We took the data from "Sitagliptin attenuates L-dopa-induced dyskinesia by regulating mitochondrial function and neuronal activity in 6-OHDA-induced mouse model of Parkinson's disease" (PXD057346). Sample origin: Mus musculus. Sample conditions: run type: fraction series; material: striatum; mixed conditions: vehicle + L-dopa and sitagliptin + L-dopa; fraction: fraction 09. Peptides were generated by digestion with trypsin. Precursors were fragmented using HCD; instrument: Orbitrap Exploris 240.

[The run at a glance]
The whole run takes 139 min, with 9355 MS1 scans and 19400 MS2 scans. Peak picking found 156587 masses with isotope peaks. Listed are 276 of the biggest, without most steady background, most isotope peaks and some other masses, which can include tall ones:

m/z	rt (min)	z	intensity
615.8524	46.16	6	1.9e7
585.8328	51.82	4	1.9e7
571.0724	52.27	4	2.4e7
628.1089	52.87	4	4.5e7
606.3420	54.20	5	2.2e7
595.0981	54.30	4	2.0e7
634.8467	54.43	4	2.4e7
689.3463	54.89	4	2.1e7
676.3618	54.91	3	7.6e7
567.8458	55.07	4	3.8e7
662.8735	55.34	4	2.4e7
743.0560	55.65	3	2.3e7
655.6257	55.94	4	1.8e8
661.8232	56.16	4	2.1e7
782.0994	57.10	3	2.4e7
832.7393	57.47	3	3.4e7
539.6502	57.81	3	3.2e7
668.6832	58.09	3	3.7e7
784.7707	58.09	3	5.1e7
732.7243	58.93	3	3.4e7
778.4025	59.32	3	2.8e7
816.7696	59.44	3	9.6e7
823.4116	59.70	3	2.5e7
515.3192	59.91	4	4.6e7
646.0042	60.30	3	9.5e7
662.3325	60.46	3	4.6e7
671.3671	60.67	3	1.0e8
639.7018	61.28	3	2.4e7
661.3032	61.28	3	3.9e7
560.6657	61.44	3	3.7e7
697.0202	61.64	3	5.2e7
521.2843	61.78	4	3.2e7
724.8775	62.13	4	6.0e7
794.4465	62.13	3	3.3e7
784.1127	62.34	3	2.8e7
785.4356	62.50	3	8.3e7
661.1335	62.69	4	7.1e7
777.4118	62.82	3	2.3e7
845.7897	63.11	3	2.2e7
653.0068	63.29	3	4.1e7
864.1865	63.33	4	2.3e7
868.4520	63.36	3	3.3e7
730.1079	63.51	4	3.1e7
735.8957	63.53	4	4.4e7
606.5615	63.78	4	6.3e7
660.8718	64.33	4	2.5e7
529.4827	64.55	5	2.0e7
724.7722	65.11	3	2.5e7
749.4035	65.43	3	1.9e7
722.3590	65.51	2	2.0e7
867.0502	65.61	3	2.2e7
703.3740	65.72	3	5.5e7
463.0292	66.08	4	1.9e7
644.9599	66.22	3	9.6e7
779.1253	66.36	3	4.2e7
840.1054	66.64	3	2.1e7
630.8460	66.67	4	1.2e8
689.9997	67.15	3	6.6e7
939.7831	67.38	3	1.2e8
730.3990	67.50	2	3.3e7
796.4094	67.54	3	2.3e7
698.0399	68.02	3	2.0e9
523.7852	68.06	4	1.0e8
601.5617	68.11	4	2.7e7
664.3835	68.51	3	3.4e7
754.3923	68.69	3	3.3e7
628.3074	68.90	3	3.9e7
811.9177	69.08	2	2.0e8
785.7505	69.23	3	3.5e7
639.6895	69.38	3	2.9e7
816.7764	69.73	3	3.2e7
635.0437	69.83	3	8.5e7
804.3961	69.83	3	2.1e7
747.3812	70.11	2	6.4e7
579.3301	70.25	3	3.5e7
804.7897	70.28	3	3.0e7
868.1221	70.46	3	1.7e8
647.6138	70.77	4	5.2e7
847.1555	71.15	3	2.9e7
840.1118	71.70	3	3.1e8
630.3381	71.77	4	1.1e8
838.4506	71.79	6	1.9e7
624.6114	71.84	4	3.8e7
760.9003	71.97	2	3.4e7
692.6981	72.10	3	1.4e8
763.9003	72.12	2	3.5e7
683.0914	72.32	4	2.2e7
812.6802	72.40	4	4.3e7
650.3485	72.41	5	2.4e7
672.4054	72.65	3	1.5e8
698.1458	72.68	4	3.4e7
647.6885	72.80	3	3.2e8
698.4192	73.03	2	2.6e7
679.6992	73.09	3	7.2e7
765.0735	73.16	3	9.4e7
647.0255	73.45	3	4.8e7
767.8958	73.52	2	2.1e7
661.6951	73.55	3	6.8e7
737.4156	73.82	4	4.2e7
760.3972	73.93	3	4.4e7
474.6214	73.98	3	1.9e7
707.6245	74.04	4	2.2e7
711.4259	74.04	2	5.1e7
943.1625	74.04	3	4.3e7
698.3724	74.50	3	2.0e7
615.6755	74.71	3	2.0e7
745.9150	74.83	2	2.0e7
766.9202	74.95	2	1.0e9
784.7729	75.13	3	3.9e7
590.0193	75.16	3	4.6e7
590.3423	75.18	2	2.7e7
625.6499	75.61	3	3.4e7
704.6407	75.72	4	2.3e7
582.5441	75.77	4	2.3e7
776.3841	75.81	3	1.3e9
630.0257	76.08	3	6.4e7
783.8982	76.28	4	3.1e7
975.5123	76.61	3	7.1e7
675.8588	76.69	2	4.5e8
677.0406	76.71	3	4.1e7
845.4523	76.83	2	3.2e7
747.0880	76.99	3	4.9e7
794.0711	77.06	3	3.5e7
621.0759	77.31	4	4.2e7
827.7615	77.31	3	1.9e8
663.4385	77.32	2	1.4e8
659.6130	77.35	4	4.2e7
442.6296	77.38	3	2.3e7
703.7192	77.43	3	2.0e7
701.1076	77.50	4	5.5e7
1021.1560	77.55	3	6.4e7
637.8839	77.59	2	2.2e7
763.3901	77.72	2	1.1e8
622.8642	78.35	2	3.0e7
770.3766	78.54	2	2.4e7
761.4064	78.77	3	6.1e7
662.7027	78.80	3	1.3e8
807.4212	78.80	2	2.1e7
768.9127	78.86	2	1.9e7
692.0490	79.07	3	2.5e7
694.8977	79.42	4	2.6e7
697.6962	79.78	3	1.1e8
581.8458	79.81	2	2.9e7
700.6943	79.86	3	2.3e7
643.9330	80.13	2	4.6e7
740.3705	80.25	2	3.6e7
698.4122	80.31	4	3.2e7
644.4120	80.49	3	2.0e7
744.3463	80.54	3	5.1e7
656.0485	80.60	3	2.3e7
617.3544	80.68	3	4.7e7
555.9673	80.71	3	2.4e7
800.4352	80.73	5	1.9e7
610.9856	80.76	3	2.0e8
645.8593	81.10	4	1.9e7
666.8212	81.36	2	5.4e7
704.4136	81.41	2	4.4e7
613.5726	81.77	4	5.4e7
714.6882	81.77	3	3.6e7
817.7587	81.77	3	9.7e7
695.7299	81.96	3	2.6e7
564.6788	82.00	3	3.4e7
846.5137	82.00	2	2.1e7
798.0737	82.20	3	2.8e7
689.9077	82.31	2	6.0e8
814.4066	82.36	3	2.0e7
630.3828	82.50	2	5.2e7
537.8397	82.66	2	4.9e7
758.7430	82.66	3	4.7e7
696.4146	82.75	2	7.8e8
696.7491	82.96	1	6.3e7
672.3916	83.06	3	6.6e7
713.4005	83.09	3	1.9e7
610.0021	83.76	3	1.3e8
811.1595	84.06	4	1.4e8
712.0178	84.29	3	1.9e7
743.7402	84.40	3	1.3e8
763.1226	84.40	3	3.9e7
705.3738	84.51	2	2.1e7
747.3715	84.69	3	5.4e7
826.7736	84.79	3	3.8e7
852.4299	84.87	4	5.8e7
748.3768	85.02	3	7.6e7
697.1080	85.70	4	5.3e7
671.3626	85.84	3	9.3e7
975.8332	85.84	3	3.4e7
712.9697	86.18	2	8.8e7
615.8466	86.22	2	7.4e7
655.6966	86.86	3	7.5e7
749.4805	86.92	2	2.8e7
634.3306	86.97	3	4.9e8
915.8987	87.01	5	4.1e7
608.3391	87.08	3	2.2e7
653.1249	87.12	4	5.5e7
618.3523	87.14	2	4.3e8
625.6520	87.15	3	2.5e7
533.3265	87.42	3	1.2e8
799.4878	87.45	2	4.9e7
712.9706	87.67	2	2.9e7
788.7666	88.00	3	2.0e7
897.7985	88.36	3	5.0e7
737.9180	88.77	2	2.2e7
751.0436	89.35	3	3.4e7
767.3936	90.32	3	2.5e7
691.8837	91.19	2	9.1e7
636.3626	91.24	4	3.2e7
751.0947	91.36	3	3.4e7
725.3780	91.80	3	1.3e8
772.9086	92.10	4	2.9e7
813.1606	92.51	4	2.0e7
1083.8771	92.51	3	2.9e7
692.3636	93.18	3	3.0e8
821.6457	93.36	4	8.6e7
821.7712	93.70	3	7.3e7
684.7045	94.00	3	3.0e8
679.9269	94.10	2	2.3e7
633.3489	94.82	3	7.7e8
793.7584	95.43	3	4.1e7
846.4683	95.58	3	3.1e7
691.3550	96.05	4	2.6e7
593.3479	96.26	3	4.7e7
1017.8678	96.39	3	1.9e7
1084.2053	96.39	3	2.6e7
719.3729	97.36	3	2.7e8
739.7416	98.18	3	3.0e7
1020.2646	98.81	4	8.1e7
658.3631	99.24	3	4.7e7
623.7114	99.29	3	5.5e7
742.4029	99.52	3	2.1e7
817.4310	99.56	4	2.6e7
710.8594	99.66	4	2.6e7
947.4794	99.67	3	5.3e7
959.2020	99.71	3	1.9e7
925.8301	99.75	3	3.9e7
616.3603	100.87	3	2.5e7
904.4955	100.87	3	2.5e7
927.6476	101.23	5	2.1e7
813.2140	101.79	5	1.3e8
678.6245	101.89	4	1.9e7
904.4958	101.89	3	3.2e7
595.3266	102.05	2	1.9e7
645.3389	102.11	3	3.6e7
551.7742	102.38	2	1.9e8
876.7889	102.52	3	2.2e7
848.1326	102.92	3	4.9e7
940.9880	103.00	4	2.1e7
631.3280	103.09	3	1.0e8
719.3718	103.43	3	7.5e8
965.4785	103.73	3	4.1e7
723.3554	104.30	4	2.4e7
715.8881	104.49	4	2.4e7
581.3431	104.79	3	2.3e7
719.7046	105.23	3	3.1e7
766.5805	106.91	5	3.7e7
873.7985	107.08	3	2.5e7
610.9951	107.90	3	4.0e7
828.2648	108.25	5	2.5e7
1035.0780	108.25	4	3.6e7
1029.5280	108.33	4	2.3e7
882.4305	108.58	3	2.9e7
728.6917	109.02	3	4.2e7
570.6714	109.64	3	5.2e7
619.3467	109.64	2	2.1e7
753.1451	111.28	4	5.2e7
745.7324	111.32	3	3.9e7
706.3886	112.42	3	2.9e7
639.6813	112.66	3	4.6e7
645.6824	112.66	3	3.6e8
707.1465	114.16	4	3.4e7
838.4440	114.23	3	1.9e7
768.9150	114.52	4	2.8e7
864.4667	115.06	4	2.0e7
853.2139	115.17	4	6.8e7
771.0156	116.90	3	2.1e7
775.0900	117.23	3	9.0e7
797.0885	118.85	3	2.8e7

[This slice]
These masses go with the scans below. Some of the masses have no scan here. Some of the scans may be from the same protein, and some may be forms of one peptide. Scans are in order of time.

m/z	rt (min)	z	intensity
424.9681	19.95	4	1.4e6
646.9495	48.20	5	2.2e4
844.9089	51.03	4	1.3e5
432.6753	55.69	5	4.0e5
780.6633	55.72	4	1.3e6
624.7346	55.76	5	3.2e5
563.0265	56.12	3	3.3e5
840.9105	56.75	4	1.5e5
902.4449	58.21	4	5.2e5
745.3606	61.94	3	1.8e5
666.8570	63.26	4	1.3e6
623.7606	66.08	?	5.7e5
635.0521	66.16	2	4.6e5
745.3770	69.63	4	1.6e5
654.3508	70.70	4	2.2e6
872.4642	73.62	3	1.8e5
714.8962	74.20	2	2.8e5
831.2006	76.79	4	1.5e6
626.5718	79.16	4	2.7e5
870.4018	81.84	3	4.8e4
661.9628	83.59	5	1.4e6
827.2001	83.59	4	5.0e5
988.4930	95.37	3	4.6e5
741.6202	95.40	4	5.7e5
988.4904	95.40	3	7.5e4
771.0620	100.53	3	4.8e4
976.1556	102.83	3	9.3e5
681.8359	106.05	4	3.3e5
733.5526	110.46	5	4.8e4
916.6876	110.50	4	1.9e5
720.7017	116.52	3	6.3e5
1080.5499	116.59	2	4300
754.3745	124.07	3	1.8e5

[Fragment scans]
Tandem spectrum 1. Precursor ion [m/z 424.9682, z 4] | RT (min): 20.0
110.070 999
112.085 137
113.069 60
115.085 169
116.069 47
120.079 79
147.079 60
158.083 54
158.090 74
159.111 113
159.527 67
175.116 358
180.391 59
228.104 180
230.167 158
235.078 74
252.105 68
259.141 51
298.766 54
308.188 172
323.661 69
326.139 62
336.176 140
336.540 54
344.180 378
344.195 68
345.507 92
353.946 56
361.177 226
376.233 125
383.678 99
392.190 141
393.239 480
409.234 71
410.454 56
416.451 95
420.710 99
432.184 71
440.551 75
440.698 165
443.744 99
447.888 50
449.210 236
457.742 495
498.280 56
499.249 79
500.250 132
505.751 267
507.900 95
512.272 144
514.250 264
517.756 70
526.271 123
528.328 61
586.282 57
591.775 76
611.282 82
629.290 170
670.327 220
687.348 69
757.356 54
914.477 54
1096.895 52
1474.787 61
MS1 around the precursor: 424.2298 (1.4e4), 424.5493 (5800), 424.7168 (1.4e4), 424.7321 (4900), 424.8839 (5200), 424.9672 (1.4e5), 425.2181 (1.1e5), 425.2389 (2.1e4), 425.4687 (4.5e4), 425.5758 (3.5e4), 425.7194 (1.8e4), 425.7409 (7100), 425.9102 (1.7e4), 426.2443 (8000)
Identified fragments:
110.070 imm. H
112.085 imm. R-NH3
158.090 y1-NH3
175.116 y1
230.167 whole tag
252.105 internal NH
259.141 y4 2+
323.661 y5 2+
344.180 b4 2+
361.177 y3
383.678 y6-NH3 2+
392.190 y6 2+
420.710 prec-NH3 4+
440.698 y7-NH3 2+
449.210 y7 2+
457.742 b6 2+
498.280 b2-NH3
500.250 y4-NH3
505.751 y8 2+
517.756 b7-NH3 2+
526.271 b7 2+
591.775 y10 2+
629.290 y5-NH3
670.327 b4-NH3
687.348 b4
914.477 b6
Shortlist:
1. (tmt)-ERGDINHERGER (confidence 0.99)
Source protein: Sodium/potassium-transporting ATPase subunit beta-1 (Atp1b1, P14094)

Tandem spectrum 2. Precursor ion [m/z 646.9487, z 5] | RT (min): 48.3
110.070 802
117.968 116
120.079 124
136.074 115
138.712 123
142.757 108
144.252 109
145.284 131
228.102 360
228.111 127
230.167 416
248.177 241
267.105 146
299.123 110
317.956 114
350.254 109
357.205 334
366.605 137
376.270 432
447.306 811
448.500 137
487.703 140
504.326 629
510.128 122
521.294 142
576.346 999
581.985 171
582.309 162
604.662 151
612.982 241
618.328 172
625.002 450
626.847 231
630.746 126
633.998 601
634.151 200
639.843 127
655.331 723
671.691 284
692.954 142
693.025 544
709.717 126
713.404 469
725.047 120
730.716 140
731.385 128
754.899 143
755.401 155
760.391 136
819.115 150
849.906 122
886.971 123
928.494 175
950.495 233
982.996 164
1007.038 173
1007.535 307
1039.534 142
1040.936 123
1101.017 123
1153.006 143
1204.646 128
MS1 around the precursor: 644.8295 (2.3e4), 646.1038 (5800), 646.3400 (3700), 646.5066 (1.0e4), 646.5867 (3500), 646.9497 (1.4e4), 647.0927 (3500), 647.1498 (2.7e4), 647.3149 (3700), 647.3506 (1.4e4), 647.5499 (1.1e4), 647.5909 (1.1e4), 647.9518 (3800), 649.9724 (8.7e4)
Identified fragments:
110.070 imm. H
230.167 whole tag
357.205 y4 2+
376.270 y1
447.306 y2
521.294 y7 2+
576.346 y3
634.151 prec-CH4SO 5+
655.331 b13 3+
693.025 b14 3+
713.404 y4
730.716 b15 3+
928.494 y6
Shortlist:
1. (tmt)-K(tmt)M(ox)NASERELAAC(cam)QLLISQHEAK(tmt) (confidence 0.90)
Source protein: Kinesin heavy chain isoform 5C (Kif5c, P28738)

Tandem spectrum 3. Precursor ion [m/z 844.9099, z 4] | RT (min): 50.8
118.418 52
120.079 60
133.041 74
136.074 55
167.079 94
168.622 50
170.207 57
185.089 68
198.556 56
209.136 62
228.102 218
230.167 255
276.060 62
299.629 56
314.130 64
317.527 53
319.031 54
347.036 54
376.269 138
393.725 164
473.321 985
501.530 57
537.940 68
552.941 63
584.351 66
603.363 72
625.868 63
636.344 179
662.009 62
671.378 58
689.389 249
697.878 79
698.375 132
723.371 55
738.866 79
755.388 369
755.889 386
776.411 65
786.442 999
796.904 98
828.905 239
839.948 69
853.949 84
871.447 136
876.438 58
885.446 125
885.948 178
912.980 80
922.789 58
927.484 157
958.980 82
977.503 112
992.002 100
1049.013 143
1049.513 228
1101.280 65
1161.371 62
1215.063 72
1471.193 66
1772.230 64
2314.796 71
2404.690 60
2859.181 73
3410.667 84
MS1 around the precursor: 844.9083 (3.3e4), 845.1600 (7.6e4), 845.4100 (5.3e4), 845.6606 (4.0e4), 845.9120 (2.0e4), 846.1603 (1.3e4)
Identified fragments:
120.079 imm. F
133.041 imm. C(cam)
136.074 imm. Y
167.079 internal PS-H2O
185.089 internal PS
230.167 whole tag
276.060 internal DC(cam)
314.130 internal PSE
376.269 y1
393.725 y5 2+
473.321 y2
552.941 b10 3+
584.351 y3-H2O
636.344 b3
671.378 y4-H2O
689.389 y4
697.878 b8 2+
698.375 b8 2+ isotope
723.371 b4
755.388 b9 2+
755.889 b9 2+ isotope
786.442 y5
828.905 b10 2+
876.438 b11-H2O 2+
885.446 b11 2+
885.948 b11 2+ isotope
958.980 b12 2+
Shortlist:
1. YK(tmt)DSAQK(tmt)DDM(ox)IFEDC(cam)GNVPSEPK(tmt) (confidence 0.90)
Source protein: Sodium/potassium-transporting ATPase subunit beta-1 (Atp1b1, P14094)

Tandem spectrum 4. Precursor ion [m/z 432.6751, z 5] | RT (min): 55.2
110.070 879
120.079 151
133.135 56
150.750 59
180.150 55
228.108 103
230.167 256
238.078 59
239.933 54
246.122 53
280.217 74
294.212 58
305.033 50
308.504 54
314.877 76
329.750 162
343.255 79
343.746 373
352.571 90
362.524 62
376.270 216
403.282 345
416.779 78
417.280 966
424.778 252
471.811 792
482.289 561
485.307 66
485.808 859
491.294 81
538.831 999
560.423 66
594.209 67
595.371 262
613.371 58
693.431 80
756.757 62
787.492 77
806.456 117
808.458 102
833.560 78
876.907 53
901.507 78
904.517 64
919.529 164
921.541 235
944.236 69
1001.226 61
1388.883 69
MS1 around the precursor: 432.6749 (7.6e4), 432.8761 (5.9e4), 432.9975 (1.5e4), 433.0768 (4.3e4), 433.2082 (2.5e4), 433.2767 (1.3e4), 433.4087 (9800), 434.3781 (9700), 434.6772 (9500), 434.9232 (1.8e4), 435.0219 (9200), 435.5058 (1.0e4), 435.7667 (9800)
Identified fragments:
110.070 imm. H
120.079 imm. F
230.167 whole tag
294.212 b1 2+
343.746 b2 2+
376.270 y1
417.280 b3 2+
424.778 y3 2+
482.289 y4 2+
485.808 b4 2+
491.294 y2
538.831 y5 2+
595.371 y6 2+
833.560 b3
Shortlist:
1. (tmt)-K(tmt)VFHILDK(tmt)DK(tmt) (confidence 0.99)
Source protein: Parvalbumin alpha (Pvalb, P32848)

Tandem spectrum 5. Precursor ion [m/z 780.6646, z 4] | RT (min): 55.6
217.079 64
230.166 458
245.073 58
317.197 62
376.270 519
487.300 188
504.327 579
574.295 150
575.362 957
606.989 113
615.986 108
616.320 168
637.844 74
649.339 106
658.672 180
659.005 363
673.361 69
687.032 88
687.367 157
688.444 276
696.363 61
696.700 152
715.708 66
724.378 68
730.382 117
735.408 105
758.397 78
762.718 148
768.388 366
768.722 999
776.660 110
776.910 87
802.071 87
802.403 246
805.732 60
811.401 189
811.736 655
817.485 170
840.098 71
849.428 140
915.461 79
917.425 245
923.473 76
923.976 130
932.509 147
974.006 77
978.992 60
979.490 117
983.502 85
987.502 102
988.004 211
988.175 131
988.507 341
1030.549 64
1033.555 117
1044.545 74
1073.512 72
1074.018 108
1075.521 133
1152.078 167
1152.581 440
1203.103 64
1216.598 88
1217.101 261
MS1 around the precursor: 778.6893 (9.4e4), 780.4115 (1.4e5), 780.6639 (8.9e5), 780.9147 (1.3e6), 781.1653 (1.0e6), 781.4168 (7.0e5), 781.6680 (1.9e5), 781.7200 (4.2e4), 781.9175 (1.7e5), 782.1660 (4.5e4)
Identified fragments:
217.079 internal TD
230.166 whole tag
245.073 internal ED
317.197 b1
376.270 y1
487.300 y2-NH3
504.327 y2
574.295 b3
575.362 y3
615.986 b12 3+
616.320 b12 3+ isotope
637.844 b7 2+
658.672 b13 3+
659.005 b13 3+ isotope
673.361 b4
688.444 y4
696.363 b14 3+
696.700 b14 3+ isotope
768.388 b16 3+
802.403 b5
811.401 b17 3+
817.485 y5
915.461 b20 3+
917.425 b6
923.473 b12 2+
923.976 b12 2+ isotope
932.509 y6
978.992 b13-NH3 2+
979.490 b13-NH3 2+ isotope
987.502 b13 2+
988.004 b13 2+ isotope
988.507 b13 2+ 2nd isotope
1033.555 y7
1152.078 b16 2+
1152.581 b16 2+ isotope
1216.598 b17 2+
Shortlist:
1. (tmt)-SQEVEDK(tmt)TRANEQLTDELAQK(tmt) (confidence 0.99)
Source protein: Kinesin heavy chain isoform 5C (Kif5c, P28738)

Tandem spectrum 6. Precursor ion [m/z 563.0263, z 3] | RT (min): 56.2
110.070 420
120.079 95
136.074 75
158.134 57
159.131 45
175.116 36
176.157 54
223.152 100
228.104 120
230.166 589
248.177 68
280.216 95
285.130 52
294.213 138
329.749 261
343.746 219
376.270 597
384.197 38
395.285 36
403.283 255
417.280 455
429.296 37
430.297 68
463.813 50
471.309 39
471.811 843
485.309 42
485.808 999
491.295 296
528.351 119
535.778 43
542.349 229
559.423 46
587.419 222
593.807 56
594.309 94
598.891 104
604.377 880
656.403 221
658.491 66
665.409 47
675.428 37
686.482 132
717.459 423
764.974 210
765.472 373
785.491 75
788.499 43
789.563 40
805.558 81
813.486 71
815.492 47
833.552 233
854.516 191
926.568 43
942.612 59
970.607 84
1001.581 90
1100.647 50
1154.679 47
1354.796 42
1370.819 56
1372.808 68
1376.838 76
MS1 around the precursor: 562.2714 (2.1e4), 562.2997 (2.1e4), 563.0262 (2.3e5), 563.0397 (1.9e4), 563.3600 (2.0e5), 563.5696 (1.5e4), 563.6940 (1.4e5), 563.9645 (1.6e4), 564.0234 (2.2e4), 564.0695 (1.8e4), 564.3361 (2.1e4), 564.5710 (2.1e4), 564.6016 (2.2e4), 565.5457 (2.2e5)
Against scan 4, the neutral mass is about 472.28 Da lighter. The peaks in common include scan 4's b1 2+, b2 2+, b3, b3 2+, b4 2+, y1 and y2.
Identified fragments:
110.070 imm. H
120.079 imm. F
230.166 whole tag
285.130 internal FH
294.213 b1 2+
343.746 b2 2+
376.270 y1
384.197 internal VFH
417.280 b3 2+
485.808 b4 2+
491.295 y2
542.349 b5 2+
559.423 a1
587.419 b1
598.891 b6 2+
604.377 y3
656.403 b7 2+
658.491 a2
686.482 b2
717.459 y4
805.558 a3
833.552 b3
854.516 y5
942.612 a4
970.607 b4
1001.581 y6
1100.647 y7
Shortlist:
1. (tmt)-K(tmt)VFHILDK(tmt) (confidence 0.99)
Source protein: Parvalbumin alpha (Pvalb, P32848)

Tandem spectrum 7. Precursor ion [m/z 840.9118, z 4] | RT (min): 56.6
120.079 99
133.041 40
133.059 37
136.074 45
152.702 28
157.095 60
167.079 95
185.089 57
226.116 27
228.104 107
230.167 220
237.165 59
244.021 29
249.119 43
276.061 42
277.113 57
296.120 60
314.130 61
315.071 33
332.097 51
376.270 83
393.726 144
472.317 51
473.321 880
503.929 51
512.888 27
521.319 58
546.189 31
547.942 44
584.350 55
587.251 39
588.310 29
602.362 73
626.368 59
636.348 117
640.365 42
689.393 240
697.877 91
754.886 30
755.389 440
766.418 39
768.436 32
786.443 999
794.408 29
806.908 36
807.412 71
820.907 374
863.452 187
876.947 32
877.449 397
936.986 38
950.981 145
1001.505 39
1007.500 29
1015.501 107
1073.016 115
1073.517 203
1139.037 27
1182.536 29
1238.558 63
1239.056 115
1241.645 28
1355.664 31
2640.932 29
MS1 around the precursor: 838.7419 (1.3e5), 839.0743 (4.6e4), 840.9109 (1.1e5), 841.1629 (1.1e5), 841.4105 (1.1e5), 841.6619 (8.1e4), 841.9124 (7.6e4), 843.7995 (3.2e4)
Compared with scan 3, the neutral mass is about 15.99 Da lighter. The peaks in common include that scan's b3, b8 2+, b9 2+, y1, y2, y4, y5 and y5 2+. Shifted by that mass, divided by the ion's charge: scan 3's b10 2+ to 820.907, b11 2+ to 877.449, b12 2+ to 950.981.
Identified fragments:
120.079 imm. F
133.041 imm. C(cam)
136.074 imm. Y
157.095 internal PS-CO
167.079 internal PS-H2O
185.089 internal PS
230.167 whole tag
237.165 y2 2+
249.119 internal FE-CO
276.061 internal DC(cam)
277.113 internal FE
296.120 internal PSE-H2O
314.130 internal PSE
332.097 internal C(cam)GN
376.270 y1
393.726 y5 2+
473.321 y2
503.929 b9 3+
521.319 b2
584.350 y3-H2O
588.310 internal K(tmt)DD
602.362 y3
636.348 b3
640.365 b7 2+
689.393 y4
697.877 b8 2+
755.389 b9 2+
766.418 a5
768.436 y5-H2O
786.443 y5
794.408 b5
820.907 b10 2+
877.449 b11 2+
950.981 b12 2+
1015.501 b13 2+
1073.016 b14 2+
1073.517 b14 2+ isotope
1238.558 b17 2+
1239.056 b17 2+ isotope
Shortlist:
1. YK(tmt)DSAQK(tmt)DDMIFEDC(cam)GNVPSEPK(tmt) (confidence 0.99)
Source protein: Sodium/potassium-transporting ATPase subunit beta-1 (Atp1b1, P14094)

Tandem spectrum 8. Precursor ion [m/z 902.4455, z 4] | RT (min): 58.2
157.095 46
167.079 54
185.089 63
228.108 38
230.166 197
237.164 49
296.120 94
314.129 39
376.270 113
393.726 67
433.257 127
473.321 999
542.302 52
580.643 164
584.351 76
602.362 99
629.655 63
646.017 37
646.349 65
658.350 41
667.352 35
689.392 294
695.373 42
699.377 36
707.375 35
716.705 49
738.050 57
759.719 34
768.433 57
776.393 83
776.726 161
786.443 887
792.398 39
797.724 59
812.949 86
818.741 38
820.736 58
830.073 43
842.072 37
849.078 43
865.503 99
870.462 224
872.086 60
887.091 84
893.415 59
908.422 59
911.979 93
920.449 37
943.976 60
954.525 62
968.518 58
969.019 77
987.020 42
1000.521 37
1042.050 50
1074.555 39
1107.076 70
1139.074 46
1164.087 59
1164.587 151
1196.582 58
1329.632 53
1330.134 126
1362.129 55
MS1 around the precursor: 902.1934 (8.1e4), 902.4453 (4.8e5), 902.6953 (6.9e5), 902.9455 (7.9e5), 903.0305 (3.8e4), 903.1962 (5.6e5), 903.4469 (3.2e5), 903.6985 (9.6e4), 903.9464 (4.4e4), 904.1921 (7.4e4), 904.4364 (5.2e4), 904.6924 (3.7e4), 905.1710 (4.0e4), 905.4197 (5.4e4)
Against scan 3, this peptide measures about 230.14 Da heavier. Recurring here: that scan's y1, y2, y4, y5 and y5 2+. Shifted by that mass, divided by the ion's charge: that scan's b8 2+ to 812.949, b9 2+ to 870.462, b10 2+ to 943.976, b10 3+ to 629.655, b11 2+ to 1000.521.
Identified fragments:
157.095 internal PS-CO
167.079 internal PS-H2O
185.089 internal PS
230.166 whole tag
237.164 y2 2+
296.120 internal PSE-H2O
314.129 internal PSE
376.270 y1
393.726 y5 2+
433.257 b3 2+
473.321 y2
542.302 b8 3+
580.643 b9 3+
584.351 y3-H2O
602.362 y3
629.655 b10 3+
667.352 b11 3+
689.392 y4
768.433 y5-H2O
786.443 y5
797.724 b14 3+
812.949 b8 2+
865.503 b3
870.462 b9 2+
943.976 b10 2+
1000.521 b11 2+
Shortlist:
1. (tmt)-YK(tmt)DSAQ(deam)K(tmt)DDM(ox)IFEDC(cam)GNVPSEPK(tmt) (confidence 0.95)
Source protein: Sodium/potassium-transporting ATPase subunit beta-1 (Atp1b1, P14094)

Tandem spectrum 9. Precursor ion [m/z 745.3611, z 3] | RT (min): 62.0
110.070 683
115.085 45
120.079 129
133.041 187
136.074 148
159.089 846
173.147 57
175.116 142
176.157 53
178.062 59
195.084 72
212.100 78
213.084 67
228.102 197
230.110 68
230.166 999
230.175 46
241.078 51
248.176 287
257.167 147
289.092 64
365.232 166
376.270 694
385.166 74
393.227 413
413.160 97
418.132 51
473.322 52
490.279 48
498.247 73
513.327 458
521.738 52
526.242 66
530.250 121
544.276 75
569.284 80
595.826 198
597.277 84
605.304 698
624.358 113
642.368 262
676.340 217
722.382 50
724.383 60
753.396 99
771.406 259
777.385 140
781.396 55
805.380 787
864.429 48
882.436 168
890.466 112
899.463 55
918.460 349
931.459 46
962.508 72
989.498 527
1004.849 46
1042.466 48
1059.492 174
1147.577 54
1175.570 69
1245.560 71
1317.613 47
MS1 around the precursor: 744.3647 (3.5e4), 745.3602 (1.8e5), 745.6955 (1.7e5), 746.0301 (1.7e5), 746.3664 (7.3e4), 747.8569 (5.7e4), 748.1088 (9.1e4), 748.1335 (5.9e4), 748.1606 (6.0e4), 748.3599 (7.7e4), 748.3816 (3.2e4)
Identified fragments:
110.070 imm. H
133.041 imm. C(cam)
136.074 imm. Y
159.089 imm. W
213.084 internal PN(deam)
230.166 whole tag
257.167 y2 2+
289.092 internal C(cam)Q
365.232 a1
376.270 y1
393.227 b1
413.160 internal PN(deam)AE
418.132 internal C(cam)QE
490.279 b2
513.327 y2
521.738 y6-NH3 2+
526.242 internal PN(deam)AEL
530.250 y6 2+
597.277 internal PN(deam)AELA
605.304 b3
624.358 y3-H2O
642.368 y3
676.340 b4
753.396 y4-H2O
771.406 y4
777.385 a5
805.380 b5
882.436 y5-NH3
890.466 a6
899.463 y5
918.460 b6
989.498 b7
1042.466 y6-NH3
1059.492 y6
1147.577 a8
1175.570 b8
1245.560 y7
Shortlist:
1. (tmt)-YPN(deam)AELAWC(cam)QEEHK(tmt) (confidence 0.99)
Source protein: 2-oxoglutarate dehydrogenase complex component E1 (Ogdh, Q60597)

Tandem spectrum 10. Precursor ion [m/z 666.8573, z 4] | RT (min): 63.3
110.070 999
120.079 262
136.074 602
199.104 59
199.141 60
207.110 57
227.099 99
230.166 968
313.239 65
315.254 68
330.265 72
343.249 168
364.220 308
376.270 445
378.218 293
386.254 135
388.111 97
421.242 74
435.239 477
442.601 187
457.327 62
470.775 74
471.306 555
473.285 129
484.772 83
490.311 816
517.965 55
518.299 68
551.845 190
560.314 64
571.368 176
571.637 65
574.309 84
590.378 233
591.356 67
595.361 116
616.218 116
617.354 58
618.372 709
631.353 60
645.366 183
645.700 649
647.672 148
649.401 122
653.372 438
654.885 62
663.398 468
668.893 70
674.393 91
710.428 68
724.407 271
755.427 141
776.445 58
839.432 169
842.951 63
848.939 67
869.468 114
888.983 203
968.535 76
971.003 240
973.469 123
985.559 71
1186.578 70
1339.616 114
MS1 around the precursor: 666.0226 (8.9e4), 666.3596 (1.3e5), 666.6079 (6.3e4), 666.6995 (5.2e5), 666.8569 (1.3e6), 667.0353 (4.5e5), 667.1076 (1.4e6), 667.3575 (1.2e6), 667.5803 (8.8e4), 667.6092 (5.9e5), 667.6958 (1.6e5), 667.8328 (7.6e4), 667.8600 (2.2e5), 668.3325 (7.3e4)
Identified fragments: -
Shortlist: unidentified

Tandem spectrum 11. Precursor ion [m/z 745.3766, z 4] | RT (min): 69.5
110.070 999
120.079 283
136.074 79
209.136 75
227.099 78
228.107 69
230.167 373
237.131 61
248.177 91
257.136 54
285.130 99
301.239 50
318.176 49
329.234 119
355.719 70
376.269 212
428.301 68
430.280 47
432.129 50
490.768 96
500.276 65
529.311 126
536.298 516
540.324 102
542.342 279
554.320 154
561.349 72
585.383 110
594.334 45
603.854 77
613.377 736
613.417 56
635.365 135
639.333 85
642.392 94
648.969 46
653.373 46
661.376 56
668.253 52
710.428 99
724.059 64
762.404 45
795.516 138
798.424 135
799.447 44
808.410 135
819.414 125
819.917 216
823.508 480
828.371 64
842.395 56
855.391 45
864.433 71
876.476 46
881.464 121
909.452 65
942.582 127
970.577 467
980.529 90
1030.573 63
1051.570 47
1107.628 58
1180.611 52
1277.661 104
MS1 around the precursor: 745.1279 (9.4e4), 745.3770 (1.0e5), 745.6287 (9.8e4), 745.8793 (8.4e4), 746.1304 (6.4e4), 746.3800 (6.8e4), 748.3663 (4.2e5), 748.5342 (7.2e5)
Identified fragments:
110.070 imm. H
120.079 imm. F
136.074 imm. Y
209.136 internal HV-CO
227.099 internal PE
230.167 whole tag
237.131 internal HV
257.136 internal FH-CO
285.130 internal FH
301.239 a1
329.234 b1
376.269 y1
428.301 b2
432.129 internal NSDD
536.298 y2
542.342 b3
554.320 b8 2+
585.383 a4
594.334 internal PIFHV
603.854 b9 2+
613.377 b4
635.365 y3
710.428 b5
795.516 a6
798.424 y4
819.414 b13 2+
819.917 b13 2+ isotope
823.508 b6
881.464 y5-CH4SO
942.582 a7
970.577 b7
980.529 y6-CH4SO
1051.570 y7-CH4SO
1107.628 b8
1180.611 y8-CH4SO
1277.661 y9-CH4SO
Shortlist:
1. (tmt)-VVNAPIFHVNSDDPEAVM(ox)YVC(cam)K(tmt) (confidence 0.99)
Source protein: 2-oxoglutarate dehydrogenase complex component E1 (Ogdh, Q60597)

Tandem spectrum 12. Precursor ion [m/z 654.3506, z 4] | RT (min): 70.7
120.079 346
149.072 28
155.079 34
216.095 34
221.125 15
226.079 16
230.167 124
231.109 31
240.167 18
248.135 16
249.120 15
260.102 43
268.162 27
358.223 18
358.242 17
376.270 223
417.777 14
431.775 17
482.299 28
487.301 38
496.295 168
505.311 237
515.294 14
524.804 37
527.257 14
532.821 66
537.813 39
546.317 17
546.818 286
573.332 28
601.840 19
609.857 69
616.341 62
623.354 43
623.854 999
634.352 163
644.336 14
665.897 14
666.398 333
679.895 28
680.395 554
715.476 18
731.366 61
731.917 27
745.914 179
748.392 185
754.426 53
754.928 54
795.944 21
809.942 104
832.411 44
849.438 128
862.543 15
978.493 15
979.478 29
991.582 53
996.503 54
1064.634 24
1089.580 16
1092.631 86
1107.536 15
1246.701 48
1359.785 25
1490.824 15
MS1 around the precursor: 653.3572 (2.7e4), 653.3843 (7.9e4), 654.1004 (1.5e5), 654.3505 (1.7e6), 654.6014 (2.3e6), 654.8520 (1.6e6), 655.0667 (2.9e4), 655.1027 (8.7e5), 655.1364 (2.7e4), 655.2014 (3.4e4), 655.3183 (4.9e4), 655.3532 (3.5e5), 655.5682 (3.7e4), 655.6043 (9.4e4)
Identified fragments:
120.079 imm. F
155.079 internal PG
216.095 internal TN
221.125 internal FT-CO
230.167 whole tag
231.109 internal FT-H2O
249.120 internal FT
260.102 internal MQ
268.162 internal PGI
358.223 b1
358.242 b2 2+
376.270 y1
431.775 b3 2+
487.301 y2-H2O
496.295 b4 2+
505.311 y2
527.257 internal PGIMQ
537.813 b5-H2O 2+
546.818 b5 2+
616.341 y3-H2O
623.854 b7 2+
634.352 y3
680.395 b8 2+
715.476 b2
731.366 y4-NH3
745.914 b9 2+
748.392 y4
809.942 b10 2+
832.411 y5-NH3
849.438 y5
862.543 b3
978.493 y6-H2O
979.478 y6-NH3
991.582 b4
996.503 y6
1064.634 a5
1092.631 b5
1107.536 y7-NH3
1246.701 b7
1359.785 b8
1490.824 b9
Shortlist:
1. (tmt)-QK(tmt)FETPGIMQFTNEEK(tmt) (confidence 0.99)
Source protein: 2-oxoglutarate dehydrogenase complex component E1 (Ogdh, Q60597)

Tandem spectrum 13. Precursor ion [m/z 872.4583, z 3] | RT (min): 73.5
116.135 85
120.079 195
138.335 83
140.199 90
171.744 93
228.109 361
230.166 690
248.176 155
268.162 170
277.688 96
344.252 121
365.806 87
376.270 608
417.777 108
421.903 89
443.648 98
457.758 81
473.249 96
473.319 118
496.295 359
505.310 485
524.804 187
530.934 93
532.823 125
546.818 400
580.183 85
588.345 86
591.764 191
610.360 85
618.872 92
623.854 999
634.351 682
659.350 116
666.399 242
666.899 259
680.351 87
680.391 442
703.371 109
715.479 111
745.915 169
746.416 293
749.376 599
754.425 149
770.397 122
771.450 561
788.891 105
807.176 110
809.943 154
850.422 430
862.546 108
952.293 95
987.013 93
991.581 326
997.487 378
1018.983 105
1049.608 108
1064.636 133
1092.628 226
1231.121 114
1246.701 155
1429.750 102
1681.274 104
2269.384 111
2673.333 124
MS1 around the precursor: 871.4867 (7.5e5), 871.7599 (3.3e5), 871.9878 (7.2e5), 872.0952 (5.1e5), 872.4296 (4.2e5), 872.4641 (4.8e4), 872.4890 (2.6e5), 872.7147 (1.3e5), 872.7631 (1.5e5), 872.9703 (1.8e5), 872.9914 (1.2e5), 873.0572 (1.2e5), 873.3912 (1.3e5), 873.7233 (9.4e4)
Compared with scan 12, the neutral mass is about 0.98 Da heavier. Shared peaks include that scan's b7, b7 2+, b8 2+, b9 2+, b10 2+, y1, y2 and y3. Moved by the same mass: scan 12's y4 to 749.376, y5 to 850.422, y6 to 997.487.
Identified fragments:
120.079 imm. F
230.166 whole tag
268.162 internal PGI
376.270 y1
496.295 b4 2+
505.310 y2
546.818 b5 2+
623.854 b7 2+
634.351 y3
680.391 b8 2+
715.479 b2
745.915 b9 2+
746.416 b9 2+ isotope
749.376 y4
809.943 b10 2+
850.422 y5
862.546 b3
991.581 b4
997.487 y6
1064.636 a5
1092.628 b5
1246.701 b7
Shortlist:
1. (tmt)-QK(tmt)FETPGIMQFTN(deam)EEK(tmt) (confidence 0.99)
Source protein: 2-oxoglutarate dehydrogenase complex component E1 (Ogdh, Q60597)

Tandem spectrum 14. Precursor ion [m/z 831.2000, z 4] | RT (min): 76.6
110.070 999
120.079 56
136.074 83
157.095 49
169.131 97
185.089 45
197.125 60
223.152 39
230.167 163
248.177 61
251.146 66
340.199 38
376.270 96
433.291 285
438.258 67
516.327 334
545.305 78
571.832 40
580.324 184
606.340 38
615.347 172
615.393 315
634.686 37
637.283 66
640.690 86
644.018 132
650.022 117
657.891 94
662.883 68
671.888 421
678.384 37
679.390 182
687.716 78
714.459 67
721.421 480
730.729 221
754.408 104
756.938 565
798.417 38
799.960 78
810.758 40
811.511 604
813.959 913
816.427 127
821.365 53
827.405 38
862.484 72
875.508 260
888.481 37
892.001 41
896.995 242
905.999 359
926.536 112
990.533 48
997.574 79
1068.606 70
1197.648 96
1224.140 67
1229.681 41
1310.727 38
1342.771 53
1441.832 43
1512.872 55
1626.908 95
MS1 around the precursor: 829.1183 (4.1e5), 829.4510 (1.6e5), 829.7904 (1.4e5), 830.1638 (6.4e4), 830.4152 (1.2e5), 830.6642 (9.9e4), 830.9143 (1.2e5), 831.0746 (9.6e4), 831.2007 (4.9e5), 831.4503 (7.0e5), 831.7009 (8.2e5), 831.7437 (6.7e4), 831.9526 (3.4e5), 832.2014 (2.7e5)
Identified fragments:
110.070 imm. H
157.095 internal PS-CO
169.131 internal PV-CO
185.089 internal PS
197.125 internal PV
223.152 internal HL-CO
230.167 whole tag
251.146 internal HL
340.199 y4 2+
376.270 y1
433.291 y2
438.258 y6 2+
516.327 y3-CH4SO
545.305 b3
571.832 b8 2+
580.324 y3
606.340 b9-H2O 2+
615.347 b9 2+
615.393 y4-CH4SO
650.022 b16 3+
662.883 b10-H2O 2+
671.888 b10 2+
679.390 y4
687.716 b17 3+
714.459 y5-CH4SO
721.421 b11 2+
730.729 b18 3+
754.408 b19 3+
756.938 b12 2+
798.417 b5-NH3
811.511 y6-CH4SO
813.959 b13 2+
816.427 b21 3+
862.484 b14 2+
875.508 y6
896.995 b15-H2O 2+
905.999 b15 2+
926.536 y7-CH4SO
990.533 y7
997.574 y8-CH4SO
1068.606 y9-CH4SO
1197.648 y10-CH4SO
1224.140 b21 2+
1229.681 b9
1310.727 y11-CH4SO
1342.771 b10
1441.832 b11
1512.872 b12
1626.908 b13
Shortlist:
1. (tmt)-VTDRNITLSLVANPSHLEAADPVVM(ox)GK(tmt) (confidence 0.99)
Source protein: 2-oxoglutarate dehydrogenase complex component E1 (Ogdh, Q60597)

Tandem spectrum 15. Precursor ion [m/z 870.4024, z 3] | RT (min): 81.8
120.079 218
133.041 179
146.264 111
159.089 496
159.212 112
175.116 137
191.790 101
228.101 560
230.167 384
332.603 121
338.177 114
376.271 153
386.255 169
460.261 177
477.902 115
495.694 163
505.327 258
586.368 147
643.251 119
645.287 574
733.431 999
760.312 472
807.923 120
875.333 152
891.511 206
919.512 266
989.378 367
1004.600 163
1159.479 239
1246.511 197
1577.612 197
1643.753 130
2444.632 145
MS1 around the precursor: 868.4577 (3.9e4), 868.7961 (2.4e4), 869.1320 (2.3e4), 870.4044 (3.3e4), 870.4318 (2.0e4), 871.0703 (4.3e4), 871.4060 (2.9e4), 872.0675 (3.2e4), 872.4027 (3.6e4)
Identified fragments:
120.079 imm. F
133.041 imm. C(cam)
159.089 imm. W
175.116 y1
230.167 whole tag
338.177 y2
460.261 b5 2+
505.327 b2
586.368 internal K(tmt)LD
645.287 y5
733.431 b4
760.312 y6
875.333 y7
891.511 a5
919.512 b5
989.378 y8
1159.479 y10
1246.511 y11
1577.612 y14
Shortlist:
1. FK(tmt)LDWLGNC(cam)SGLNDDSYGYR (confidence 0.99)
Source protein: Sodium/potassium-transporting ATPase subunit beta-1 (Atp1b1, P14094)

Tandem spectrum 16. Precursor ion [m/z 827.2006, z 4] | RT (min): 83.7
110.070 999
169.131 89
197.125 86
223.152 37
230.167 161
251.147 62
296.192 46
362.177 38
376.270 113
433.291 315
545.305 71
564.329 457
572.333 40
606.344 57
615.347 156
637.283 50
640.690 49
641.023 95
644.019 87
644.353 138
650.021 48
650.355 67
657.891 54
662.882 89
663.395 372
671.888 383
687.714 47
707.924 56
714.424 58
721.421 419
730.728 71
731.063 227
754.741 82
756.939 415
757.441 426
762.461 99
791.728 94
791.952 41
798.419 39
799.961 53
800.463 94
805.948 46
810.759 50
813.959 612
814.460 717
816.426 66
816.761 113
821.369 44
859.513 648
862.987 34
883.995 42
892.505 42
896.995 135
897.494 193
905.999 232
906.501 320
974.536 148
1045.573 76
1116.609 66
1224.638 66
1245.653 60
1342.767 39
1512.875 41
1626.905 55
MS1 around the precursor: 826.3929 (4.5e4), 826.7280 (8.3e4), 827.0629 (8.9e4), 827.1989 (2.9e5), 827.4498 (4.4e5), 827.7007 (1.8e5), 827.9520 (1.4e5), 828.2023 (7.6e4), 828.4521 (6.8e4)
Relative to scan 14, the neutral mass is about 16.00 Da lighter. Recurring here: that scan's b13 2+, b15 2+, b16 3+, b17 3+, b18 3+, b21 3+, y1 and y2. Shifted by that mass: scan 14's y3 to 564.329, y4 to 663.395, y6 to 859.513, y7 to 974.536.
Identified fragments:
110.070 imm. H
169.131 internal PV-CO
197.125 internal PV
223.152 internal HL-CO
230.167 whole tag
251.147 internal HL
296.192 internal PVV
376.270 y1
433.291 y2
545.305 b3
564.329 y3
606.344 b9-H2O 2+
615.347 b9 2+
650.021 b16 3+
650.355 b16 3+ isotope
662.882 b10-H2O 2+
663.395 y4
671.888 b10 2+
687.714 b17 3+
721.421 b11 2+
730.728 b18 3+
756.939 b12 2+
757.441 b12 2+ isotope
762.461 y5
798.419 b5-NH3
813.959 b13 2+
814.460 b13 2+ isotope
816.426 b21 3+
816.761 b21 3+ isotope
859.513 y6
896.995 b15-H2O 2+
897.494 b15-NH3 2+
905.999 b15 2+
906.501 b15 2+ isotope
974.536 y7
1045.573 y8
1116.609 y9
1245.653 y10
1342.767 b10
1512.875 b12
1626.905 b13
Shortlist:
1. (tmt)-VTDRNITLSLVANPSHLEAADPVVMGK(tmt) (confidence 0.99)
Source protein: 2-oxoglutarate dehydrogenase complex component E1 (Ogdh, Q60597)

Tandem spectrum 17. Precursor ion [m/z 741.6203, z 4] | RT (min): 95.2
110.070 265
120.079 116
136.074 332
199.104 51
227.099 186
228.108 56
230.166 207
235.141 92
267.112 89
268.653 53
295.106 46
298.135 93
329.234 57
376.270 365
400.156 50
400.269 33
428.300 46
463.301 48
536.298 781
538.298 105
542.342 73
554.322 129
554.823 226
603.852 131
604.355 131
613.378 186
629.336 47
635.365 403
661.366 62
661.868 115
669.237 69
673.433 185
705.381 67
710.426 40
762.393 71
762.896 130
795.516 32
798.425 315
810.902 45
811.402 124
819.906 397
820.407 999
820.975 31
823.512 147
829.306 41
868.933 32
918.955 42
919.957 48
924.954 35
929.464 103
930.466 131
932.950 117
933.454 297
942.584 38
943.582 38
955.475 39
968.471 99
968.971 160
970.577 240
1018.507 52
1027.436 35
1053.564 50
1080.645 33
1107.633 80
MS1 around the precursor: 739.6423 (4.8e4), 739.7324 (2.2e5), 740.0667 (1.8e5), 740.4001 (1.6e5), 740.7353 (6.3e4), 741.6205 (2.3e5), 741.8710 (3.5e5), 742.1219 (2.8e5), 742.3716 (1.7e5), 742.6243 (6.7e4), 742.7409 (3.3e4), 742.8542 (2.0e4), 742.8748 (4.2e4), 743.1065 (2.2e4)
Compared with scan 11, this peptide measures about 15.03 Da lighter. Shared peaks include scan 11's b7, b8, b8 2+, b9 2+, y1, y2, y3 and y4.
Identified fragments:
110.070 imm. H
120.079 imm. F
136.074 imm. Y
199.104 internal PE-CO
227.099 internal PE
230.166 whole tag
267.112 internal MY-CO
268.653 y2 2+
295.106 internal MY
298.135 internal PEA
329.234 b1
376.270 y1
428.300 b2
536.298 y2
542.342 b3
554.322 b8 2+
603.852 b9 2+
604.355 b9 2+ isotope
613.378 b4
635.365 y3
661.366 b10 2+
710.426 b5
762.393 b12 2+
762.896 b12 2+ isotope
795.516 a6
798.425 y4
810.902 b13-H2O 2+
819.906 b13 2+
823.512 b6
929.464 y5
932.950 b15 2+
942.584 a7
943.582 a7 isotope
968.471 b16 2+
968.971 b16 2+ isotope
970.577 b7
1107.633 b8
Shortlist:
1. (tmt)-VVNAPIFHVN(deam)SDDPEAVMYVC(cam)K(tmt) (confidence 0.98)
Source protein: 2-oxoglutarate dehydrogenase complex component E1 (Ogdh, Q60597)

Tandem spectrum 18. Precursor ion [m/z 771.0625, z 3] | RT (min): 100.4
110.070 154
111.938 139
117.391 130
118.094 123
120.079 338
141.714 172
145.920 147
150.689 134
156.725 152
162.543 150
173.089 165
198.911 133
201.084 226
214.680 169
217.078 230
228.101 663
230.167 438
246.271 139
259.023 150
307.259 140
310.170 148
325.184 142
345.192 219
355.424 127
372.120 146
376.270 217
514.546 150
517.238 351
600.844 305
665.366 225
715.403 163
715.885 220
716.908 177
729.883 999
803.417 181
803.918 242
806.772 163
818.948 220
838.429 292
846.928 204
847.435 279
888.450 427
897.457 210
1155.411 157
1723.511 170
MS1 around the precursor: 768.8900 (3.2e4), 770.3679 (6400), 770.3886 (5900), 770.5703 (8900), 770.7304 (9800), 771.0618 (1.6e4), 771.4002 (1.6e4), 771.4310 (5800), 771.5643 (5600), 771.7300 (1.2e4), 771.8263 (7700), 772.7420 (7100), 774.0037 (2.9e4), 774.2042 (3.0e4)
Identified fragments:
120.079 imm. F
217.078 y2-H2O
230.167 whole tag
345.192 b1
517.238 b3
600.844 b8 2+
665.366 b9 2+
729.883 b10 2+
803.417 b11 2+
803.918 b11 2+ isotope
846.928 b12 2+
847.435 b12 2+ isotope
888.450 b13-H2O 2+
897.457 b13 2+
Shortlist:
1. (tmt)-DGDGK(tmt)IGVEEFSTLVAES (confidence 0.90)
Source protein: Parvalbumin alpha (Pvalb, P32848)

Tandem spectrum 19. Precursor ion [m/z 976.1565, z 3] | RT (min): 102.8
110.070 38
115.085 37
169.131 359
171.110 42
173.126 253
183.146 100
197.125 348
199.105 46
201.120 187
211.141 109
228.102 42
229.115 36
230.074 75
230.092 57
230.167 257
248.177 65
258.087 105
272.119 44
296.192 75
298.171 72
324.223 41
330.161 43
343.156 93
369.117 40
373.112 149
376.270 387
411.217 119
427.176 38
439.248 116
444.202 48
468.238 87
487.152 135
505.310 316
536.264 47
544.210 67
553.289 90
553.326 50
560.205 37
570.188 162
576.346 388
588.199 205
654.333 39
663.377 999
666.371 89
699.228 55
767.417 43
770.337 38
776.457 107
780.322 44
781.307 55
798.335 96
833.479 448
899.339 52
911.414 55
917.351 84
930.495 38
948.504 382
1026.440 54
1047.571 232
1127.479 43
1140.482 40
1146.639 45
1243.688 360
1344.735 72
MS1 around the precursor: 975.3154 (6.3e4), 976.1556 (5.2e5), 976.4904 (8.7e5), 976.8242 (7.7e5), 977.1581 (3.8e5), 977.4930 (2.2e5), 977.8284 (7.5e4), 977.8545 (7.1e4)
Identified fragments:
169.131 internal PV-CO
171.110 internal GI
173.126 a2
183.146 internal PI-CO
197.125 internal PV
199.105 internal TP
201.120 b2
211.141 internal PI
229.115 internal ID
230.074 internal DN
230.092 internal PC(cam)-CO
230.167 whole tag
258.087 internal PC(cam)
272.119 internal VDG
296.192 internal PVV
298.171 internal TPV
324.223 internal PII
330.161 b3
343.156 internal IDN
373.112 internal PC(cam)D
376.270 y1
411.217 internal PVVD
439.248 internal PIID
444.202 internal DNIT
468.238 internal PVVDG
487.152 internal PC(cam)DN
505.310 y2
553.289 internal PIIDN
576.346 y3
588.199 internal PC(cam)DNT
663.377 y4
666.371 internal PIIDNI
776.457 y5
833.479 y6
899.339 b8-H2O
917.351 b8
930.495 y7-H2O
948.504 y7
1047.571 y8
1127.479 b10
1146.639 y9
1243.688 y10
1344.735 y11
Shortlist:
1. SLEPC(cam)DNTPIIDNITPVVDGISAEK(tmt) (confidence 0.99)
Source protein: Kinesin heavy chain isoform 5C (Kif5c, P28738)

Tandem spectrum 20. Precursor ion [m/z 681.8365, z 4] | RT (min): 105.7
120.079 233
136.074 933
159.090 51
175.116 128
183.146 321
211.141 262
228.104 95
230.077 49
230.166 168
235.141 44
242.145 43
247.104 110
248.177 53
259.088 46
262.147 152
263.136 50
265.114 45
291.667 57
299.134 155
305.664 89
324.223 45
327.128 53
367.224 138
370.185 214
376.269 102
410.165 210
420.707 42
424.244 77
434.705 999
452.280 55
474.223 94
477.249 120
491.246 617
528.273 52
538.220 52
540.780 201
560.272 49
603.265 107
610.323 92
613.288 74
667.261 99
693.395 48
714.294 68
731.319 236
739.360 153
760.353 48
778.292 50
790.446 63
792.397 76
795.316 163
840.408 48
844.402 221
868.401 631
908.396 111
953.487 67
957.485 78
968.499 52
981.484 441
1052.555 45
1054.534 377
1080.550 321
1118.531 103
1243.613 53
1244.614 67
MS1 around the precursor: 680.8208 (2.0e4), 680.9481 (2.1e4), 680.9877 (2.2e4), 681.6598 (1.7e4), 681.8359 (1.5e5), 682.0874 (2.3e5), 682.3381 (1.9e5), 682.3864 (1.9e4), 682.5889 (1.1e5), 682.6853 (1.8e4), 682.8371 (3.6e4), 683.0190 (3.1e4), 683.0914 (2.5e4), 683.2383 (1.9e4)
Identified fragments:
136.074 imm. Y
159.090 imm. W
175.116 y1
183.146 internal PL-CO
211.141 internal PL
230.166 whole tag
235.141 internal VY-CO
242.145 internal IQ
247.104 internal YT-H2O
259.088 internal EE
262.147 y2
263.136 internal VY
265.114 internal YT
299.134 internal YY-CO
305.664 b3 2+
324.223 internal PLI
327.128 internal YY
367.224 b1
370.185 b4 2+
424.244 b2
434.705 b5 2+
452.280 internal PLIQ
474.223 y4-CH4SO
491.246 b6 2+
538.220 y4
540.780 b7 2+
603.265 y5-CH4SO
610.323 b3
667.261 y5
731.319 y6-CH4SO
739.360 b4
778.292 y6-NH3
795.316 y6
840.408 a5
844.402 y7-CH4SO
868.401 b5
908.396 y7
953.487 a6
957.485 y8-CH4SO
981.484 b6
1052.555 a7
1054.534 y9-CH4SO
1080.550 b7
1118.531 y9
1243.613 b8
1244.614 b8 isotope
Shortlist:
1. (tmt)-HGWEELVYYTVPLIQEM(ox)ESR (confidence 0.99)
Source protein: Protein NipSnap homolog 2 (Nipsnap2, O55126)

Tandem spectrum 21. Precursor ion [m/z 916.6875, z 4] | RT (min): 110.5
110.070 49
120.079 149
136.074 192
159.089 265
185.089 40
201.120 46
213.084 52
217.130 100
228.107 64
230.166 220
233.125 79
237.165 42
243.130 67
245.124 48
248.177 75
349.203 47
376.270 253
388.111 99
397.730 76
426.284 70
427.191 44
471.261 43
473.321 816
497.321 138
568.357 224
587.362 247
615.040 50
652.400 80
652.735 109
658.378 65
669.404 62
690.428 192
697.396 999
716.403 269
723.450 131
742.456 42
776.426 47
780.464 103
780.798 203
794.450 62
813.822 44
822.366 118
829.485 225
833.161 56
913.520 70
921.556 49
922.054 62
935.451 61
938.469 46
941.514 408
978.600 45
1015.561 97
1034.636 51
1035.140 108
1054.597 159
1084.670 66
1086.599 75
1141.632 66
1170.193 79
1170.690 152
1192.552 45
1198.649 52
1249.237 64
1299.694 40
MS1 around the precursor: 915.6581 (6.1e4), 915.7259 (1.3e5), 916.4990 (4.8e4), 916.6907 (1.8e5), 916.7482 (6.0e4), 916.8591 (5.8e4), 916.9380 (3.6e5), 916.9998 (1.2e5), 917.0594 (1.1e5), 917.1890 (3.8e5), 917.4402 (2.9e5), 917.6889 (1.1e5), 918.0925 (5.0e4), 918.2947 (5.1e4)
Identified fragments:
120.079 imm. F
136.074 imm. Y
159.089 imm. W
201.120 internal LS
217.130 internal PF-CO
230.166 whole tag
237.165 y2 2+
243.130 internal LE
245.124 internal PF
376.270 y1
426.284 b2
473.321 y2
497.321 b3
568.357 b4
587.362 y3
669.404 a5
697.396 b5
716.403 y4
794.450 b6
829.485 y5
913.520 a7
941.514 b7
1015.561 y6
1054.597 b8
1086.599 y7
1141.632 b9
1198.649 b10
1299.694 b11
Shortlist:
1. (tmt)-PVAAEPFLSGTSSNYVEEM(ox)YC(cam)AWLENPK(tmt) (confidence 0.99)
Source protein: 2-oxoglutarate dehydrogenase complex component E1 (Ogdh, Q60597)

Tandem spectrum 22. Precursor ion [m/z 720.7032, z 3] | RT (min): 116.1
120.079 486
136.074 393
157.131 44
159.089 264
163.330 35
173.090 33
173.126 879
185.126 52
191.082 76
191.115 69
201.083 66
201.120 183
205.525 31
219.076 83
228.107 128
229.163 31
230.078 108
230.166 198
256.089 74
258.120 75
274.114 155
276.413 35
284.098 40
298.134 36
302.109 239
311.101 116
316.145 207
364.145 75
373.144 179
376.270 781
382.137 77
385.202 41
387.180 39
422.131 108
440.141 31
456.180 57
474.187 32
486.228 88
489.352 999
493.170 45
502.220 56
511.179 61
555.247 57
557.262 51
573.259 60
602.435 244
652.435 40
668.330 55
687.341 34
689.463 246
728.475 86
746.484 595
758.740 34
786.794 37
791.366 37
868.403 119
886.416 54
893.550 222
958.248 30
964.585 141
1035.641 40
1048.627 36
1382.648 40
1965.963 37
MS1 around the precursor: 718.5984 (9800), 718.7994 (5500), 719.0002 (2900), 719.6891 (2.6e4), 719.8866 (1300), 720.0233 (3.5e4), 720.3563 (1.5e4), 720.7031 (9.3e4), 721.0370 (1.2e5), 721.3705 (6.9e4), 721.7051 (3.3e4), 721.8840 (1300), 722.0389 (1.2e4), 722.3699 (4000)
Identified fragments:
120.079 imm. F
136.074 imm. Y
157.131 internal AL-CO
159.089 imm. W
173.090 internal AE-CO
173.126 a2
185.126 internal AL
191.082 internal M(ox)A-CO
201.083 internal AE
201.120 b2
219.076 internal M(ox)A
230.166 whole tag
258.120 internal WA
274.114 internal DW-CO
298.134 b3-H2O
302.109 internal DW
311.101 internal YM(ox)
316.145 b3
364.145 internal AEY
373.144 internal DWA
376.270 y1
382.137 internal YM(ox)A
385.202 internal ALAE
422.131 internal EYM(ox)-H2O
440.141 internal EYM(ox)
486.228 internal DWAL
489.352 y2
502.220 b4
511.179 internal AEYM(ox)
555.247 b5-H2O
573.259 b5
602.435 y3
668.330 b6-H2O
689.463 y4
728.475 y5-H2O
746.484 y5
868.403 b8-H2O
886.416 b8
893.550 y6
964.585 y7
Shortlist:
1. TVDWALAEYM(ox)AFGSLLK(tmt) (confidence 0.99)
Source protein: 2-oxoglutarate dehydrogenase complex component E1 (Ogdh, Q60597)

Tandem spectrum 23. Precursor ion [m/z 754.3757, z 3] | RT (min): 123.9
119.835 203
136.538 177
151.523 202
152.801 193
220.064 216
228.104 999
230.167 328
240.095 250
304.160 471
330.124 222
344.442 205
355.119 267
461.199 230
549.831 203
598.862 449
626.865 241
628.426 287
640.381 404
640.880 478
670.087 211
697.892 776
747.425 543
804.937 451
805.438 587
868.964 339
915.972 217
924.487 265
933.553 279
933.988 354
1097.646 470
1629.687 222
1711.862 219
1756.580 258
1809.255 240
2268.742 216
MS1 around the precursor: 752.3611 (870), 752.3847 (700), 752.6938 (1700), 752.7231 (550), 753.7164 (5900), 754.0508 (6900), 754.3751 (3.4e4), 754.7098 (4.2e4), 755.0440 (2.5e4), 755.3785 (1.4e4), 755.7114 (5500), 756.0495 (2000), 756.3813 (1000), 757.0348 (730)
Identified fragments: -
Shortlist: unknown

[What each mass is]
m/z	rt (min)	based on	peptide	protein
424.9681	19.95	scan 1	(tmt)-ERGDINHERGER	Atp1b1
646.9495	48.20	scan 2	(tmt)-K(tmt)M(ox)NASERELAAC(cam)QLLISQHEAK(tmt)	Kif5c
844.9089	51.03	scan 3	YK(tmt)DSAQK(tmt)DDM(ox)IFEDC(cam)GNVPSEPK(tmt)	Atp1b1
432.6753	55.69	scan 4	(tmt)-K(tmt)VFHILDK(tmt)DK(tmt)	Pvalb
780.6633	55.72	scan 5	(tmt)-SQEVEDK(tmt)TRANEQLTDELAQK(tmt)	Kif5c
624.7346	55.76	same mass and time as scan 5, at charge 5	(tmt)-SQEVEDK(tmt)TRANEQLTDELAQK(tmt)	Kif5c
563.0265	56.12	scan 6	(tmt)-K(tmt)VFHILDK(tmt)	Pvalb
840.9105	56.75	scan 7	YK(tmt)DSAQK(tmt)DDMIFEDC(cam)GNVPSEPK(tmt)	Atp1b1
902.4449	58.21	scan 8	(tmt)-YK(tmt)DSAQ(deam)K(tmt)DDM(ox)IFEDC(cam)GNVPSEPK(tmt)	Atp1b1
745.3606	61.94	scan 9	(tmt)-YPN(deam)AELAWC(cam)QEEHK(tmt)	Ogdh
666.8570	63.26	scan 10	not assigned	-
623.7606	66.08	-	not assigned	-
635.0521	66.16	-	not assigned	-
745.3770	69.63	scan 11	(tmt)-VVNAPIFHVNSDDPEAVM(ox)YVC(cam)K(tmt)	Ogdh
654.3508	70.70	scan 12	(tmt)-QK(tmt)FETPGIMQFTNEEK(tmt)	Ogdh
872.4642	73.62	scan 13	(tmt)-QK(tmt)FETPGIMQFTN(deam)EEK(tmt)	Ogdh
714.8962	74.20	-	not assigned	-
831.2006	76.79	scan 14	(tmt)-VTDRNITLSLVANPSHLEAADPVVM(ox)GK(tmt)	Ogdh
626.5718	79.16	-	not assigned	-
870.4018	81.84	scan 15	FK(tmt)LDWLGNC(cam)SGLNDDSYGYR	Atp1b1
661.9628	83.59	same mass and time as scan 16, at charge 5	(tmt)-VTDRNITLSLVANPSHLEAADPVVMGK(tmt)	Ogdh
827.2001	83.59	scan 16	(tmt)-VTDRNITLSLVANPSHLEAADPVVMGK(tmt)	Ogdh
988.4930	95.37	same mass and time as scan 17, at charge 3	(tmt)-VVNAPIFHVN(deam)SDDPEAVMYVC(cam)K(tmt)	Ogdh
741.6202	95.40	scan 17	(tmt)-VVNAPIFHVN(deam)SDDPEAVMYVC(cam)K(tmt)	Ogdh
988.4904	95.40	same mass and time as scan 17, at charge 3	(tmt)-VVNAPIFHVN(deam)SDDPEAVMYVC(cam)K(tmt)	Ogdh
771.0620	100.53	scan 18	(tmt)-DGDGK(tmt)IGVEEFSTLVAES	Pvalb
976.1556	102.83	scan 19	SLEPC(cam)DNTPIIDNITPVVDGISAEK(tmt)	Kif5c
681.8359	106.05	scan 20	(tmt)-HGWEELVYYTVPLIQEM(ox)ESR	Nipsnap2
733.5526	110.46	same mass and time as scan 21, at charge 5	(tmt)-PVAAEPFLSGTSSNYVEEM(ox)YC(cam)AWLENPK(tmt)	Ogdh
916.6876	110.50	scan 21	(tmt)-PVAAEPFLSGTSSNYVEEM(ox)YC(cam)AWLENPK(tmt)	Ogdh
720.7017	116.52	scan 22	TVDWALAEYM(ox)AFGSLLK(tmt)	Ogdh
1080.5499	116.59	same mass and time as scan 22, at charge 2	TVDWALAEYM(ox)AFGSLLK(tmt)	Ogdh
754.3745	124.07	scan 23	not assigned	-

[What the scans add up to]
- Scans 1, 3, 7, 8 and 15: 3 peptides of Sodium/potassium-transporting ATPase subunit beta-1 (Atp1b1, P14094). These scans cover residues 112-146 and 151-170 of its 304 residues.
- Scans 2, 5 and 19: 3 peptides of Kinesin heavy chain isoform 5C (Kif5c, P28738). These scans cover residues 389-413, 501-521 and 617-638 of its 956 residues.
- Scans 4, 6 and 18: 3 peptides of Parvalbumin alpha (Pvalb, P32848). These scans cover residues 46-55 and 93-110 of its 110 residues.
- Scans 9, 11, 12, 13, 14, 16, 17, 21 and 22: 6 peptides of 2-oxoglutarate dehydrogenase complex component E1 (Ogdh, Q60597). These scans cover residues 43-70, 236-251, 361-387, 467-488, 650-666 and 948-961 of its 1023 residues.